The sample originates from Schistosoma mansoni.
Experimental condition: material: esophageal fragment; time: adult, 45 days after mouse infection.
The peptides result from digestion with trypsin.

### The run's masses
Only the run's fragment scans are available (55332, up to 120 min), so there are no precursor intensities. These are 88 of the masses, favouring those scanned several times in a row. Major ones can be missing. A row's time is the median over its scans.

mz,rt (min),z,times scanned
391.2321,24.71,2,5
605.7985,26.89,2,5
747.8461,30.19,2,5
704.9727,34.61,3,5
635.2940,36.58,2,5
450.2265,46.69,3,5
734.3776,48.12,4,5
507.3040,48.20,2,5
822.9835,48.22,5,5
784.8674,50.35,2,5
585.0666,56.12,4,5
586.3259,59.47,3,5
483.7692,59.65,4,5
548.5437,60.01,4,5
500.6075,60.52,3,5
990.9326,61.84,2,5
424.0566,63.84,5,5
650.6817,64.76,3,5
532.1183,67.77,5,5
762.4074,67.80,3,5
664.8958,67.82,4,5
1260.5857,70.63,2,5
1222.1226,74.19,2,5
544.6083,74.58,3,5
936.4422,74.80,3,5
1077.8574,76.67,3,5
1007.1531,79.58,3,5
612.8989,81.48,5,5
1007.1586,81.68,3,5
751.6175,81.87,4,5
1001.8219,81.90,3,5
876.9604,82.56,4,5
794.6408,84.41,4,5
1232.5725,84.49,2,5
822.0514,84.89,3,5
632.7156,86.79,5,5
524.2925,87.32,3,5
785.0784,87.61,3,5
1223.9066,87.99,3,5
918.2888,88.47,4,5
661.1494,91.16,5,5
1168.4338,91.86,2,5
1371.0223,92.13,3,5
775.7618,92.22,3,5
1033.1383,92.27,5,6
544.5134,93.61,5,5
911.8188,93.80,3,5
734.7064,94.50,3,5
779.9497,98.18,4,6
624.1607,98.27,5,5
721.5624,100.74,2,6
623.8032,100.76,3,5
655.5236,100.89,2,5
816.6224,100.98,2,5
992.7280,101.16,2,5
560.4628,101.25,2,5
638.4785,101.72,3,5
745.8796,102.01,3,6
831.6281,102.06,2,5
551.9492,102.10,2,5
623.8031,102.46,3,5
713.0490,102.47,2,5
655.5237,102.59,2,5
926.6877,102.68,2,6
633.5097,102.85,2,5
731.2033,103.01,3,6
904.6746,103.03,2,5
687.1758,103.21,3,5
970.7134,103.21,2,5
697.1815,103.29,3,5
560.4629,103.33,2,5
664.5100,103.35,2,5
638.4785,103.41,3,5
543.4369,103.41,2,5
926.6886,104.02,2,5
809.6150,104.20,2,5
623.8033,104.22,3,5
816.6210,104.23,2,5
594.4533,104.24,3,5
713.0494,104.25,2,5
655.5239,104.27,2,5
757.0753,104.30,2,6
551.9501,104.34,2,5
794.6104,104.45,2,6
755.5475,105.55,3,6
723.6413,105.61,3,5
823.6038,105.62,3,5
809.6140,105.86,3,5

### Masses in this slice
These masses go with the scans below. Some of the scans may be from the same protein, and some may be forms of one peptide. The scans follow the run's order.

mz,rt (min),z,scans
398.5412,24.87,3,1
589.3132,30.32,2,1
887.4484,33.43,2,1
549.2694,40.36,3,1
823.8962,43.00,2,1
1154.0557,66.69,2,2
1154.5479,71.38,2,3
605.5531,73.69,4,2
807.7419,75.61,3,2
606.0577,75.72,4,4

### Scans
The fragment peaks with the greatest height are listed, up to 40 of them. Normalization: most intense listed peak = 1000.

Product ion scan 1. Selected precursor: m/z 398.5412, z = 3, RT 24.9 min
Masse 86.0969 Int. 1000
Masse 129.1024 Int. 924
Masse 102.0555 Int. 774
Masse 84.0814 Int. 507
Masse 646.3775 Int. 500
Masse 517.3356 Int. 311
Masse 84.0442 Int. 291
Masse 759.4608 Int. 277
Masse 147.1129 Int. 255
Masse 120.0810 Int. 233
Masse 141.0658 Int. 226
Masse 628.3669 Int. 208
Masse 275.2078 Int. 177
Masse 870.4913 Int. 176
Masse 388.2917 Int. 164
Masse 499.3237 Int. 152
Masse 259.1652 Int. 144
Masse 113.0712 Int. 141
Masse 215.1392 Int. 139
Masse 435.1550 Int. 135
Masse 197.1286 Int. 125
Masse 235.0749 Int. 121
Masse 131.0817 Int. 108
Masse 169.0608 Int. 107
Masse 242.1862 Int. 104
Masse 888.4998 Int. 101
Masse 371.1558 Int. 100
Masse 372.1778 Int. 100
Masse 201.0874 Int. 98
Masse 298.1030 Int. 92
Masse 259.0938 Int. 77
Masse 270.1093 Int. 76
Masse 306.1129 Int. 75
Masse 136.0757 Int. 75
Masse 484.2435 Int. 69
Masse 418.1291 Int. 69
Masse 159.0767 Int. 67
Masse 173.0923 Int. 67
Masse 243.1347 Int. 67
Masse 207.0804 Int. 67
Ranking:
  M(ox)SAEIEELKK (confidence 99%)
From: Paramyosin (A0A3Q0KIP4)
Explained peaks: 84.0442 [imm(E-H2O)]; 84.0814 [imm(K-NH3)]; 86.0969 [imm(L/I)]; 102.0555 [imm(E)]; 129.1024 [y1-H2O]; 131.0817 [internal SA-CO]; 141.0658 [internal SA-H2O]; 147.1129 [y1]; 159.0767 [internal SA]; 173.0923 [internal AE-CO]; 201.0874 [internal AE]; 207.0804 [a2]; 215.1392 [internal EI-CO]; 235.0749 [b2]; 242.1862 [internal LK]; 243.1347 [internal EI]; 259.0938 [internal EE]; 275.2078 [y2]; 306.1129 [b3]; 371.1558 [b4-CH4SO]; 372.1778 [internal EIE]; 388.2917 [y3]; 435.1550 [b4]; 484.2435 [b5-CH4SO]; 499.3237 [y4-H2O]; 517.3356 [y4]; 628.3669 [y5-H2O]; 646.3775 [y5]; 759.4608 [y6]; 870.4913 [y7-H2O]; 888.4998 [y7]

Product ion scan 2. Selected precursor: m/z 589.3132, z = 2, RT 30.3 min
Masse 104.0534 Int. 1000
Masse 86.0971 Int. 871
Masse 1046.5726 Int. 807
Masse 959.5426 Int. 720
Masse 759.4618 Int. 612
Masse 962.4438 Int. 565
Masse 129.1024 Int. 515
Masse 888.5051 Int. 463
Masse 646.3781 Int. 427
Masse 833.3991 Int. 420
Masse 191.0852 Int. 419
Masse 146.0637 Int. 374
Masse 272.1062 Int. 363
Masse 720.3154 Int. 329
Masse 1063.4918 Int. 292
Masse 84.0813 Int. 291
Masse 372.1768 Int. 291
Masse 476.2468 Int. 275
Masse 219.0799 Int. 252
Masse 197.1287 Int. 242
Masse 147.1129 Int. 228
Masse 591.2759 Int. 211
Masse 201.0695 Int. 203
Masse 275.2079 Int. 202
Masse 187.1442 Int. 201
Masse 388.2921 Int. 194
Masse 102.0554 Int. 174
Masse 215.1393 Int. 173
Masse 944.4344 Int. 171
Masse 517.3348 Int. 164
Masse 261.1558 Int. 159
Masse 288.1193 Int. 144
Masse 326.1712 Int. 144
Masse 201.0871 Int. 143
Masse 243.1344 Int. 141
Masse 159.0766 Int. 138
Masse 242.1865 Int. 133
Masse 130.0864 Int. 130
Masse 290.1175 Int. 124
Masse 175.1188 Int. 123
Compared with scan 1, this peptide measures about 15.99 Da lighter. Recurring here: scan 1's y1, y2, y3, y4, y5, y6 and y7. Shifted by that mass: that scan's b2 to 219.0799, b3 to 290.1175.
Ranking:
  MSAEIEELKK (confidence 99%)
From: Paramyosin (A0A3Q0KIP4)
Explained peaks: 84.0813 [imm(K-NH3)]; 86.0971 [imm(L/I)]; 102.0554 [imm(E)]; 104.0534 [imm(M)]; 129.1024 [y1-H2O]; 130.0864 [y1-NH3]; 147.1129 [y1]; 159.0766 [internal SA]; 191.0852 [a2]; 201.0695 [b2-H2O]; 201.0871 [internal AE]; 219.0799 [b2]; 242.1865 [internal LK]; 243.1344 [internal EI]; 272.1062 [b3-H2O]; 275.2079 [y2]; 288.1193 [internal SAE]; 290.1175 [b3]; 372.1768 [internal EIE]; 388.2921 [y3]; 517.3348 [y4]; 646.3781 [y5]; 759.4618 [y6]; 888.5051 [y7]; 959.5426 [y8]; 1046.5726 [y9]
Probable co-eluting peptide: ITELEDTAER [z=2] - 175.1188 [y1]; 215.1393 [b2]; 476.2468 [y4]; 591.2759 [y5]; 720.3154 [y6]; 833.3991 [y7]; 962.4438 [y8]; 1063.4918 [y9]

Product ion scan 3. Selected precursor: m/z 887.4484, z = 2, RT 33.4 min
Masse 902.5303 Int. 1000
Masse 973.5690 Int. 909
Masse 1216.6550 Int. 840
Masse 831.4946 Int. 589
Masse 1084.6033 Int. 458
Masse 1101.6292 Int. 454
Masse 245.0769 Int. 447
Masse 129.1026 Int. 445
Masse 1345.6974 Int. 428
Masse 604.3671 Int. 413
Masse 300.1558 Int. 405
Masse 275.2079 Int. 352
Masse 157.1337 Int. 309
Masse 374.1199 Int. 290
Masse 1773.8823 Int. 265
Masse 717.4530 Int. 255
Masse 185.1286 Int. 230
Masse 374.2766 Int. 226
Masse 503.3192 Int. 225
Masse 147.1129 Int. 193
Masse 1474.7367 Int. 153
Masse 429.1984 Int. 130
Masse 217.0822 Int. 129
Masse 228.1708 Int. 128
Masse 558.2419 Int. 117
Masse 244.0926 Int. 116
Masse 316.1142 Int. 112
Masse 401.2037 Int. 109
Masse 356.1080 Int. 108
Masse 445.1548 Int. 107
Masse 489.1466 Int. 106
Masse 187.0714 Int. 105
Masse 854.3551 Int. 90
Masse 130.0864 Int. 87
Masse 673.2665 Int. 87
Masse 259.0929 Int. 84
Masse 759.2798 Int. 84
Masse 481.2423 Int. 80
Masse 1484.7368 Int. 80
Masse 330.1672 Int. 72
Ranking:
  LADEEDQAANLTEVKK (confidence 99%)
From: Paramyosin (A0A3Q0KIP4)
Explained peaks: 129.1026 [y1-H2O]; 130.0864 [y1-NH3]; 147.1129 [y1]; 157.1337 [a2]; 185.1286 [b2]; 187.0714 [internal AD]; 217.0822 [internal DE-CO]; 228.1708 [internal VK]; 244.0926 [internal DQ]; 245.0769 [internal DE]; 259.0929 [internal EE]; 275.2079 [y2]; 300.1558 [b3]; 316.1142 [internal ADE]; 330.1672 [internal TEV]; 356.1080 [internal DEE-H2O]; 374.1199 [internal DEE]; 374.2766 [y3]; 401.2037 [a4]; 429.1984 [b4]; 445.1548 [internal ADEE]; 489.1466 [internal DEED]; 503.3192 [y4]; 558.2419 [b5]; 604.3671 [y5]; 673.2665 [b6]; 717.4530 [y6]; 831.4946 [y7]; 854.3551 [b8-H2O]; 902.5303 [y8]; 973.5690 [y9]; 1084.6033 [y10-NH3]; 1101.6292 [y10]; 1216.6550 [y11]; 1345.6974 [y12]; 1474.7367 [y13]; 1773.8823 [precursor]

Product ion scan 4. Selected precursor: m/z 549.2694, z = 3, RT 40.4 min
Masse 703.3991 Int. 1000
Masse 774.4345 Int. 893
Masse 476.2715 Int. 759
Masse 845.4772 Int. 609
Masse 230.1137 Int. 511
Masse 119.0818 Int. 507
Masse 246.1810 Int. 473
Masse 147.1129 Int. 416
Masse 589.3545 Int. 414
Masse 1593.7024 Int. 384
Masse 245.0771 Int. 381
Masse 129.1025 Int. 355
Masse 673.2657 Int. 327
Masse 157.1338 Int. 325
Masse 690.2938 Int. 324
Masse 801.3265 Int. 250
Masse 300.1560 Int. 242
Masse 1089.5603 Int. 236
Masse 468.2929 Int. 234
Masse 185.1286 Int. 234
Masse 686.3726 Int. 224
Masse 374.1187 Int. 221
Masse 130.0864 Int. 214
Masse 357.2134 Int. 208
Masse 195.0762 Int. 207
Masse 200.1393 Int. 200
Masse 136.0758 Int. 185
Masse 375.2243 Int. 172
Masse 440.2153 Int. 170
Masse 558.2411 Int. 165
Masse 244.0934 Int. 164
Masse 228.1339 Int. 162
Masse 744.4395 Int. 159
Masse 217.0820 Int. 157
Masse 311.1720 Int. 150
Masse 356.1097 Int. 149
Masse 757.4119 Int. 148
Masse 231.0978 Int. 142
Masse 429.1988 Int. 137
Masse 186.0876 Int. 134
Against scan 3, this peptide measures about 128.10 Da lighter. The peaks in common include scan 3's b2, b3, b4, b5, b6 and y1. Shifted by that mass: scan 3's y3 to 246.1810 (y2 here), y4 to 375.2243 (y3 here), y5 to 476.2715 (y4 here), y6 to 589.3545 (y5 here), y7 to 703.3991 (y6 here).
Ranking:
  LADEEDQAANLTEVK (confidence 99%)
From: Paramyosin (A0A3Q0KIP4)
Explained peaks: 129.1025 [y1-H2O]; 130.0864 [y1-NH3]; 147.1129 [y1]; 157.1338 [a2]; 185.1286 [b2]; 186.0876 [internal AN]; 200.1393 [internal NL-CO]; 217.0820 [internal DE-CO]; 228.1339 [internal NL]; 231.0978 [internal TE]; 244.0934 [internal DQ]; 245.0771 [internal DE]; 246.1810 [y2]; 300.1560 [b3]; 356.1097 [internal DEE-H2O]; 357.2134 [y3-H2O]; 374.1187 [internal DEE]; 375.2243 [y3]; 429.1988 [b4]; 476.2715 [y4]; 558.2411 [b5]; 589.3545 [y5]; 673.2657 [b6]; 686.3726 [y6-NH3]; 703.3991 [y6]; 757.4119 [y7-NH3]; 774.4345 [y7]; 801.3265 [b7]; 845.4772 [y8]

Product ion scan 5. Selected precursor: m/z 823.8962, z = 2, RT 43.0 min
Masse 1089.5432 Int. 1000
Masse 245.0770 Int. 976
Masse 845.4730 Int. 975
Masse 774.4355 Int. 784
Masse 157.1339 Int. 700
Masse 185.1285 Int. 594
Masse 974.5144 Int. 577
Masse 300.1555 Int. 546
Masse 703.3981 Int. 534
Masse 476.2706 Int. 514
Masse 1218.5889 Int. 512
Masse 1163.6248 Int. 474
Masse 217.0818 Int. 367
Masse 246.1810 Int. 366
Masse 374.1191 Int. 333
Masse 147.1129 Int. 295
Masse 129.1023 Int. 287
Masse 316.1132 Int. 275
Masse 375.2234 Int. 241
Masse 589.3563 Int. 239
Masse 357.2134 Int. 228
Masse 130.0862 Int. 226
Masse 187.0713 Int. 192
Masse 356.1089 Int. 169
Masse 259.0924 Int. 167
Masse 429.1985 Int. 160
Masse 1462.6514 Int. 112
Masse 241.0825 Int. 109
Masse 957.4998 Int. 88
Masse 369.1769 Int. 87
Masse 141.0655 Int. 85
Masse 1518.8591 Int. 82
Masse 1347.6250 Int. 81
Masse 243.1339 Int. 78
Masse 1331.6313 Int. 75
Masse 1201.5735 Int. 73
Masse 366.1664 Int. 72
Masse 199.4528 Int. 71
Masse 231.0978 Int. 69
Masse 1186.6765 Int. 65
Relative to scan 4, the neutral mass is about 0.99 Da heavier. Shared peaks include scan 4's y1, y2, y3, y4, y5, y6, y7 and y8.
Ranking:
  LADEEDQ(deam)AANLTEVK (confidence 99%)
From: Paramyosin (A0A3Q0KIP4)
Explained peaks: 129.1023 [y1-H2O]; 130.0862 [y1-NH3]; 147.1129 [y1]; 157.1339 [a2]; 185.1285 [b2]; 187.0713 [internal AD]; 217.0818 [internal DE-CO]; 231.0978 [internal TE]; 241.0825 [internal EE-H2O]; 245.0770 [internal DE]; 246.1810 [y2]; 259.0924 [internal EE]; 300.1555 [b3]; 316.1132 [internal ADE]; 356.1089 [internal DEE-H2O]; 357.2134 [y3-H2O]; 374.1191 [internal DEE]; 375.2234 [y3]; 429.1985 [b4]; 476.2706 [y4]; 589.3563 [y5]; 703.3981 [y6]; 774.4355 [y7]; 845.4730 [y8]; 974.5144 [y9]; 1089.5432 [y10]; 1218.5889 [y11]; 1347.6250 [y12]; 1462.6514 [y13]

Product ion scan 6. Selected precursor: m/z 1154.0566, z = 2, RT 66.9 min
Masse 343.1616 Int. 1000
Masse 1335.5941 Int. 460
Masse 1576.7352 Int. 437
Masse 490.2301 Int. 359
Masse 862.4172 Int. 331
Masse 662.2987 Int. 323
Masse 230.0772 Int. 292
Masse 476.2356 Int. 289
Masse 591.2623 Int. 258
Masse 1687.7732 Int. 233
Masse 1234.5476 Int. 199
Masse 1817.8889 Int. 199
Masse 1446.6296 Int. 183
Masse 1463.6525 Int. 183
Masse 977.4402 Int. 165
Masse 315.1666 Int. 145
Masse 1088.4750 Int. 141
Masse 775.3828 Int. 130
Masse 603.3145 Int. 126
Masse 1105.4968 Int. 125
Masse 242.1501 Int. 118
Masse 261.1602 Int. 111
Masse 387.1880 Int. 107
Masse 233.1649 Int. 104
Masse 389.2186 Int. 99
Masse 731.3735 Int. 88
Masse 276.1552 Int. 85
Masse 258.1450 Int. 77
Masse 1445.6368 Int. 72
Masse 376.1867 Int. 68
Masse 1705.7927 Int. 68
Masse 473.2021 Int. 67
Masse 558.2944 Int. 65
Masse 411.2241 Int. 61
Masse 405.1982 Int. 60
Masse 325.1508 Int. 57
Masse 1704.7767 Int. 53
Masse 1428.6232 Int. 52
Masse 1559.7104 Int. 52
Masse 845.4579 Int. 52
Ranking:
  NDLFLQLQTEQDSLADAEEK (confidence 99%)
From: Paramyosin (A0A3Q0KIP4)
Explained peaks: 230.0772 [b2]; 233.1649 [internal LF-CO]; 242.1501 [internal LQ]; 258.1450 [y2-H2O]; 261.1602 [internal LF]; 276.1552 [y2]; 315.1666 [a3]; 325.1508 [b3-H2O]; 343.1616 [b3]; 376.1867 [internal DLF]; 387.1880 [y3-H2O]; 389.2186 [internal FLQ]; 405.1982 [y3]; 473.2021 [b4-NH3]; 476.2356 [y4]; 490.2301 [b4]; 591.2623 [y5]; 603.3145 [b5]; 662.2987 [y6]; 731.3735 [b6]; 775.3828 [y7]; 862.4172 [y8]; 977.4402 [y9]; 1088.4750 [y10-NH3]; 1105.4968 [y10]; 1234.5476 [y11]; 1335.5941 [y12]; 1445.6368 [y13-H2O]; 1446.6296 [y13-NH3]; 1463.6525 [y13]; 1559.7104 [y14-NH3]; 1576.7352 [y14]; 1687.7732 [y15-NH3]; 1817.8889 [y16]

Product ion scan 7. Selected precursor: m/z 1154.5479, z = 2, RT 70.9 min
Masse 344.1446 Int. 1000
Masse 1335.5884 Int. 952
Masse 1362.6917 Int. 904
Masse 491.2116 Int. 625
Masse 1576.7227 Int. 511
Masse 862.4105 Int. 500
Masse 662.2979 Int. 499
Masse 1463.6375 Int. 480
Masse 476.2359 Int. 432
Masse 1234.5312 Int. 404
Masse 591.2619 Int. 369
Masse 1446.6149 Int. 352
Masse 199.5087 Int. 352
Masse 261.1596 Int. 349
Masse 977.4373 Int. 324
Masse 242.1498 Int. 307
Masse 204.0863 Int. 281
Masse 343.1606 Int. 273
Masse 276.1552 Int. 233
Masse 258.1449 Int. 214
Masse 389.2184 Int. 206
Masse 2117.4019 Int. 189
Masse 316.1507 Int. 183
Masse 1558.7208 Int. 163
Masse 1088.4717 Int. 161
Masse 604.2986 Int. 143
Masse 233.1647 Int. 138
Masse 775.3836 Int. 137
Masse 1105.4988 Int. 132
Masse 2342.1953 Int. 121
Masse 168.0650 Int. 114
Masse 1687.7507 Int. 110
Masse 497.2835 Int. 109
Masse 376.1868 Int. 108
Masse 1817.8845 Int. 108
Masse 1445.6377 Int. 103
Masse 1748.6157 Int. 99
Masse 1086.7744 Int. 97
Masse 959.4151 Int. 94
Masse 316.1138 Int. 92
Relative to scan 6, the neutral mass is about 0.98 Da heavier. The peaks in common include scan 6's y8, y9, y10, y11, y12, y13, y14 and y16. Shifted by that mass: scan 6's b3 to 344.1446, b4 to 491.2116, b5 to 604.2986.
Ranking:
  N(deam)DLFLQLQTEQDSLADAEEK (confidence 95%)
From: Paramyosin (A0A3Q0KIP4)
Explained peaks: 233.1647 [internal LF-CO]; 242.1498 [internal LQ]; 258.1449 [y2-H2O]; 261.1596 [internal LF]; 276.1552 [y2]; 316.1138 [internal DAE]; 316.1507 [a3]; 344.1446 [b3]; 376.1868 [internal DLF]; 389.2184 [internal FLQ]; 476.2359 [y4]; 491.2116 [b4]; 591.2619 [y5]; 604.2986 [b5]; 662.2979 [y6]; 775.3836 [y7]; 862.4105 [y8]; 959.4151 [y9-H2O]; 977.4373 [y9]; 1088.4717 [y10-NH3]; 1105.4988 [y10]; 1234.5312 [y11]; 1335.5884 [y12]; 1445.6377 [y13-H2O]; 1446.6149 [y13-NH3]; 1463.6375 [y13]; 1558.7208 [y14-H2O]; 1576.7227 [y14]; 1687.7507 [y15-NH3]; 1817.8845 [y16]

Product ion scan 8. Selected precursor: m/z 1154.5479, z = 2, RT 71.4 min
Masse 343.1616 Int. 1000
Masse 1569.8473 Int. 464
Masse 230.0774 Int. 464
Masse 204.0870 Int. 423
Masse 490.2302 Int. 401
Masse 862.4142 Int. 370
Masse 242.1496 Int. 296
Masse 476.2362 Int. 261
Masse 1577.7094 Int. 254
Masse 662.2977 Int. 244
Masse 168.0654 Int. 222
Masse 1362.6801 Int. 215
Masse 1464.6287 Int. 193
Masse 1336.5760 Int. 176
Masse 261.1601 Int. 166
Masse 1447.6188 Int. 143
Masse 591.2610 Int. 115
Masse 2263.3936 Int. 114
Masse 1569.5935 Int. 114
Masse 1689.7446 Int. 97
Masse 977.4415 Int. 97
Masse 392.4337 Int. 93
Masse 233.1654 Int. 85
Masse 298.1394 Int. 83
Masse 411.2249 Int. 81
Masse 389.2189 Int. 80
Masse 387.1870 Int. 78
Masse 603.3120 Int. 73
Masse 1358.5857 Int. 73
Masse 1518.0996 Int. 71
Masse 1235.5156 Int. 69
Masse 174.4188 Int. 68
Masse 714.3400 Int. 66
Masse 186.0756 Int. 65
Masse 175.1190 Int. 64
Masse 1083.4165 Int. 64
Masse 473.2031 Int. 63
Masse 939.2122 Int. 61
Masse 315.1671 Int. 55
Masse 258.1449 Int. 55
The same precursor as scan 7 and at about the same time. A modification may sit on another residue here, which would move the fragments between the two sites. Recurring here: that scan's y4, y5, y6, y8 and y9.
Ranking:
  NDLFLQLQTEQ(deam)DSLADAEEK (confidence 95%)
From: Paramyosin (A0A3Q0KIP4)
Explained peaks: 230.0774 [b2]; 233.1654 [internal LF-CO]; 242.1496 [internal LQ]; 258.1449 [y2-H2O]; 261.1601 [internal LF]; 315.1671 [a3]; 343.1616 [b3]; 387.1870 [y3-H2O]; 389.2189 [internal FLQ]; 473.2031 [b4-NH3]; 476.2362 [y4]; 490.2302 [b4]; 591.2610 [y5]; 603.3120 [b5]; 662.2977 [y6]; 714.3400 [b6-NH3]; 862.4142 [y8]; 977.4415 [y9]; 1235.5156 [y11]; 1336.5760 [y12]; 1447.6188 [y13-NH3]; 1464.6287 [y13]; 1577.7094 [y14]

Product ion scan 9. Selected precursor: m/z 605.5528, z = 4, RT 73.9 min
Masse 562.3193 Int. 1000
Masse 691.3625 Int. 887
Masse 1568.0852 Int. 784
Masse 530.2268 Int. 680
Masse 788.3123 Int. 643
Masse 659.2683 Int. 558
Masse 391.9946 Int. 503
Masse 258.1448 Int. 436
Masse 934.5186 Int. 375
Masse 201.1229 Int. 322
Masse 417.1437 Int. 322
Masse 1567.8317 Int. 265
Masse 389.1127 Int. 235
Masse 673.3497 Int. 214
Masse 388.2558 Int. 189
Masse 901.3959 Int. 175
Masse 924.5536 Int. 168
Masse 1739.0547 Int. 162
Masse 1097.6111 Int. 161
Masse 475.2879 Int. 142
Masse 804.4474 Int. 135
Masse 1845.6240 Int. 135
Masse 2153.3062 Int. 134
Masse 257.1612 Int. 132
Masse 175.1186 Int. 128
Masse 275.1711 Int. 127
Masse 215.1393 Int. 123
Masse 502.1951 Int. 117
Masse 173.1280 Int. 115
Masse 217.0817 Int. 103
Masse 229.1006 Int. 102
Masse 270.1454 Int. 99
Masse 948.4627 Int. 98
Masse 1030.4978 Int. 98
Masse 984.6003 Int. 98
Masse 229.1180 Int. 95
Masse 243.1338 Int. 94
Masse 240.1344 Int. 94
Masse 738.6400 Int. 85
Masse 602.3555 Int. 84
Ranking:
  M(ox)S(-h2o)AEIEELKKDVEDLESSLQK (confidence 45%)
  M(ox)SAE(-h2o)IEELKKDVEDLESSLQK (confidence 35%)
  something unlisted (confidence 20%)
The doubt is over which residue is modified.
From: Paramyosin (A0A3Q0KIP4), if the peptide is right
Explained peaks for the first candidate: 173.1280 [internal SL-CO]; 201.1229 [internal SL]; 215.1393 [internal EI-CO]; 217.0817 [internal ES]; 229.1180 [internal VE]; 243.1338 [internal EI]; 257.1612 [y2-H2O]; 258.1448 [y2-NH3]; 275.1711 [y2]; 388.2558 [y3]; 417.1437 [b4]; 475.2879 [y4]; 530.2268 [b5]; 562.3193 [y5]; 659.2683 [b6]; 673.3497 [y6-H2O]; 691.3625 [y6]; 788.3123 [b7]; 804.4474 [y7]; 901.3959 [b8]; 1030.4978 [y9-H2O]

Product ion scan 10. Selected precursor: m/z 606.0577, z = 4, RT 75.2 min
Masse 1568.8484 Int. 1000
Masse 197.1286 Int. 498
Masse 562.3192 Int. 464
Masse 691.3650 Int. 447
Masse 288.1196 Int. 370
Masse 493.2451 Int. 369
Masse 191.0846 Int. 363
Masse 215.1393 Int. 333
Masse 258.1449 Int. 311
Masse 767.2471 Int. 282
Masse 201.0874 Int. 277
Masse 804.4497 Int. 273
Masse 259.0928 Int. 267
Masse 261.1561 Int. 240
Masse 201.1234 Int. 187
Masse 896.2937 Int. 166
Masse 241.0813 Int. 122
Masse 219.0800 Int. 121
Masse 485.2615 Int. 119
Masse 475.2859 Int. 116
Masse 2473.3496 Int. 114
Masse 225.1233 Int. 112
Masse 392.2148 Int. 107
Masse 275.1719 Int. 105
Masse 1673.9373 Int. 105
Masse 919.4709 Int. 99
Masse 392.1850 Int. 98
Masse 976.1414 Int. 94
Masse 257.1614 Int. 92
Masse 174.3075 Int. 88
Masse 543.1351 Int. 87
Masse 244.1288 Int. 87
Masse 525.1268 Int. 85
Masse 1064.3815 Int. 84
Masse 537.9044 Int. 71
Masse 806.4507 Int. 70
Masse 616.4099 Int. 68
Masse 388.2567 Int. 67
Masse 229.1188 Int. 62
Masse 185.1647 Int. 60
Ranking:
  MSAEIEELKKDVEDLESSLQK (confidence 90%)
From: Paramyosin (A0A3Q0KIP4)
Explained peaks: 191.0846 [a2]; 219.0800 [b2]; 257.1614 [y2-H2O]; 258.1449 [y2-NH3]; 275.1719 [y2]; 288.1196 [internal SAE]; 388.2567 [y3]; 475.2859 [y4]; 485.2615 [internal IEEL]; 562.3192 [y5]; 691.3650 [y6]; 804.4497 [y7]; 919.4709 [y8]

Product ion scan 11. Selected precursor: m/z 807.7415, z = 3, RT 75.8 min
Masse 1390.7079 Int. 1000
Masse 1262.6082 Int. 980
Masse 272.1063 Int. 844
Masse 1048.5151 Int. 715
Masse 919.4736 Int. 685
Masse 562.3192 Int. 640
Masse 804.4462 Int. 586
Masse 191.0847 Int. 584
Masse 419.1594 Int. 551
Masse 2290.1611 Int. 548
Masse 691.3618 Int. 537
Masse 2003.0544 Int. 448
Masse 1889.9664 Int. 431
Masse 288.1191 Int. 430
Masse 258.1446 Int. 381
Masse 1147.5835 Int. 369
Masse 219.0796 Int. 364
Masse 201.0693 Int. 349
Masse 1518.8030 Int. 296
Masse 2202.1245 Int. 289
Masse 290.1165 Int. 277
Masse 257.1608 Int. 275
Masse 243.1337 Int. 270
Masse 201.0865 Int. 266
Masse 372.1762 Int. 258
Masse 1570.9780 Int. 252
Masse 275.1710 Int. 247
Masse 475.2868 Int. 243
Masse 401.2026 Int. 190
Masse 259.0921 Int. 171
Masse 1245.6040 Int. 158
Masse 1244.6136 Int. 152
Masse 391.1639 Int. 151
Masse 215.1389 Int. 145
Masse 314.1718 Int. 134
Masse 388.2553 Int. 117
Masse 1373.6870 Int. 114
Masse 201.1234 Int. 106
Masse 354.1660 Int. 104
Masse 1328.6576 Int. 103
The same neutral mass as scan 10, in a different charge state. Shared peaks include that scan's b2, y2, y3, y4, y5, y6, y7 and y8.
Ranking:
  MSAEIEELKKDVEDLESSLQK (confidence 99%)
From: Paramyosin (A0A3Q0KIP4)
Explained peaks: 191.0847 [a2]; 201.0693 [b2-H2O]; 201.0865 [internal AE]; 201.1234 [internal SL]; 215.1389 [internal EI-CO]; 219.0796 [b2]; 243.1337 [internal EI]; 257.1608 [y2-H2O]; 258.1446 [y2-NH3]; 259.0921 [internal EE]; 272.1063 [b3-H2O]; 275.1710 [y2]; 288.1191 [internal SAE]; 290.1165 [b3]; 314.1718 [internal AEI]; 354.1660 [internal EIE-H2O]; 372.1762 [internal EIE]; 388.2553 [y3]; 391.1639 [a4]; 401.2026 [internal SAEI]; 419.1594 [b4]; 475.2868 [y4]; 562.3192 [y5]; 691.3618 [y6]; 804.4462 [y7]; 919.4736 [y8]; 1048.5151 [y9]; 1147.5835 [y10]; 1262.6082 [y11]; 1373.6870 [b12]; 1390.7079 [y12]; 1518.8030 [y13]; 1889.9664 [y16]; 2003.0544 [y17]; 2290.1611 [y20]

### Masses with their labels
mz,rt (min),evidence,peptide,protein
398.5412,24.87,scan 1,M(ox)SAEIEELKK,Paramyosin (A0A3Q0KIP4)
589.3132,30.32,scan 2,MSAEIEELKK,Paramyosin (A0A3Q0KIP4)
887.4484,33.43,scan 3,LADEEDQAANLTEVKK,Paramyosin (A0A3Q0KIP4)
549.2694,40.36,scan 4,LADEEDQAANLTEVK,Paramyosin (A0A3Q0KIP4)
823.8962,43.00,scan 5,LADEEDQ(deam)AANLTEVK,Paramyosin (A0A3Q0KIP4)
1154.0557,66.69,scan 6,NDLFLQLQTEQDSLADAEEK,Paramyosin (A0A3Q0KIP4)
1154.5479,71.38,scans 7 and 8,NDLFLQLQTEQ(deam)DSLADAEEK,Paramyosin (A0A3Q0KIP4)
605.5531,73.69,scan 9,M(ox)S(-h2o)AEIEELKKDVEDLESSLQK (only a guess),"Paramyosin (A0A3Q0KIP4), if the peptide is right"
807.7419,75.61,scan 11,MSAEIEELKKDVEDLESSLQK,Paramyosin (A0A3Q0KIP4)
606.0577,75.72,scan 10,MSAEIEELKKDVEDLESSLQK,Paramyosin (A0A3Q0KIP4)

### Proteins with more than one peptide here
- Scans 1, 2, 3, 4, 5, 6, 7, 8, 10 and 11: 5 peptides of Paramyosin (A0A3Q0KIP4). These scans cover residues 871-890, 912-927 and 929-949 of its 1946 residues. Scan 9 may belong here too.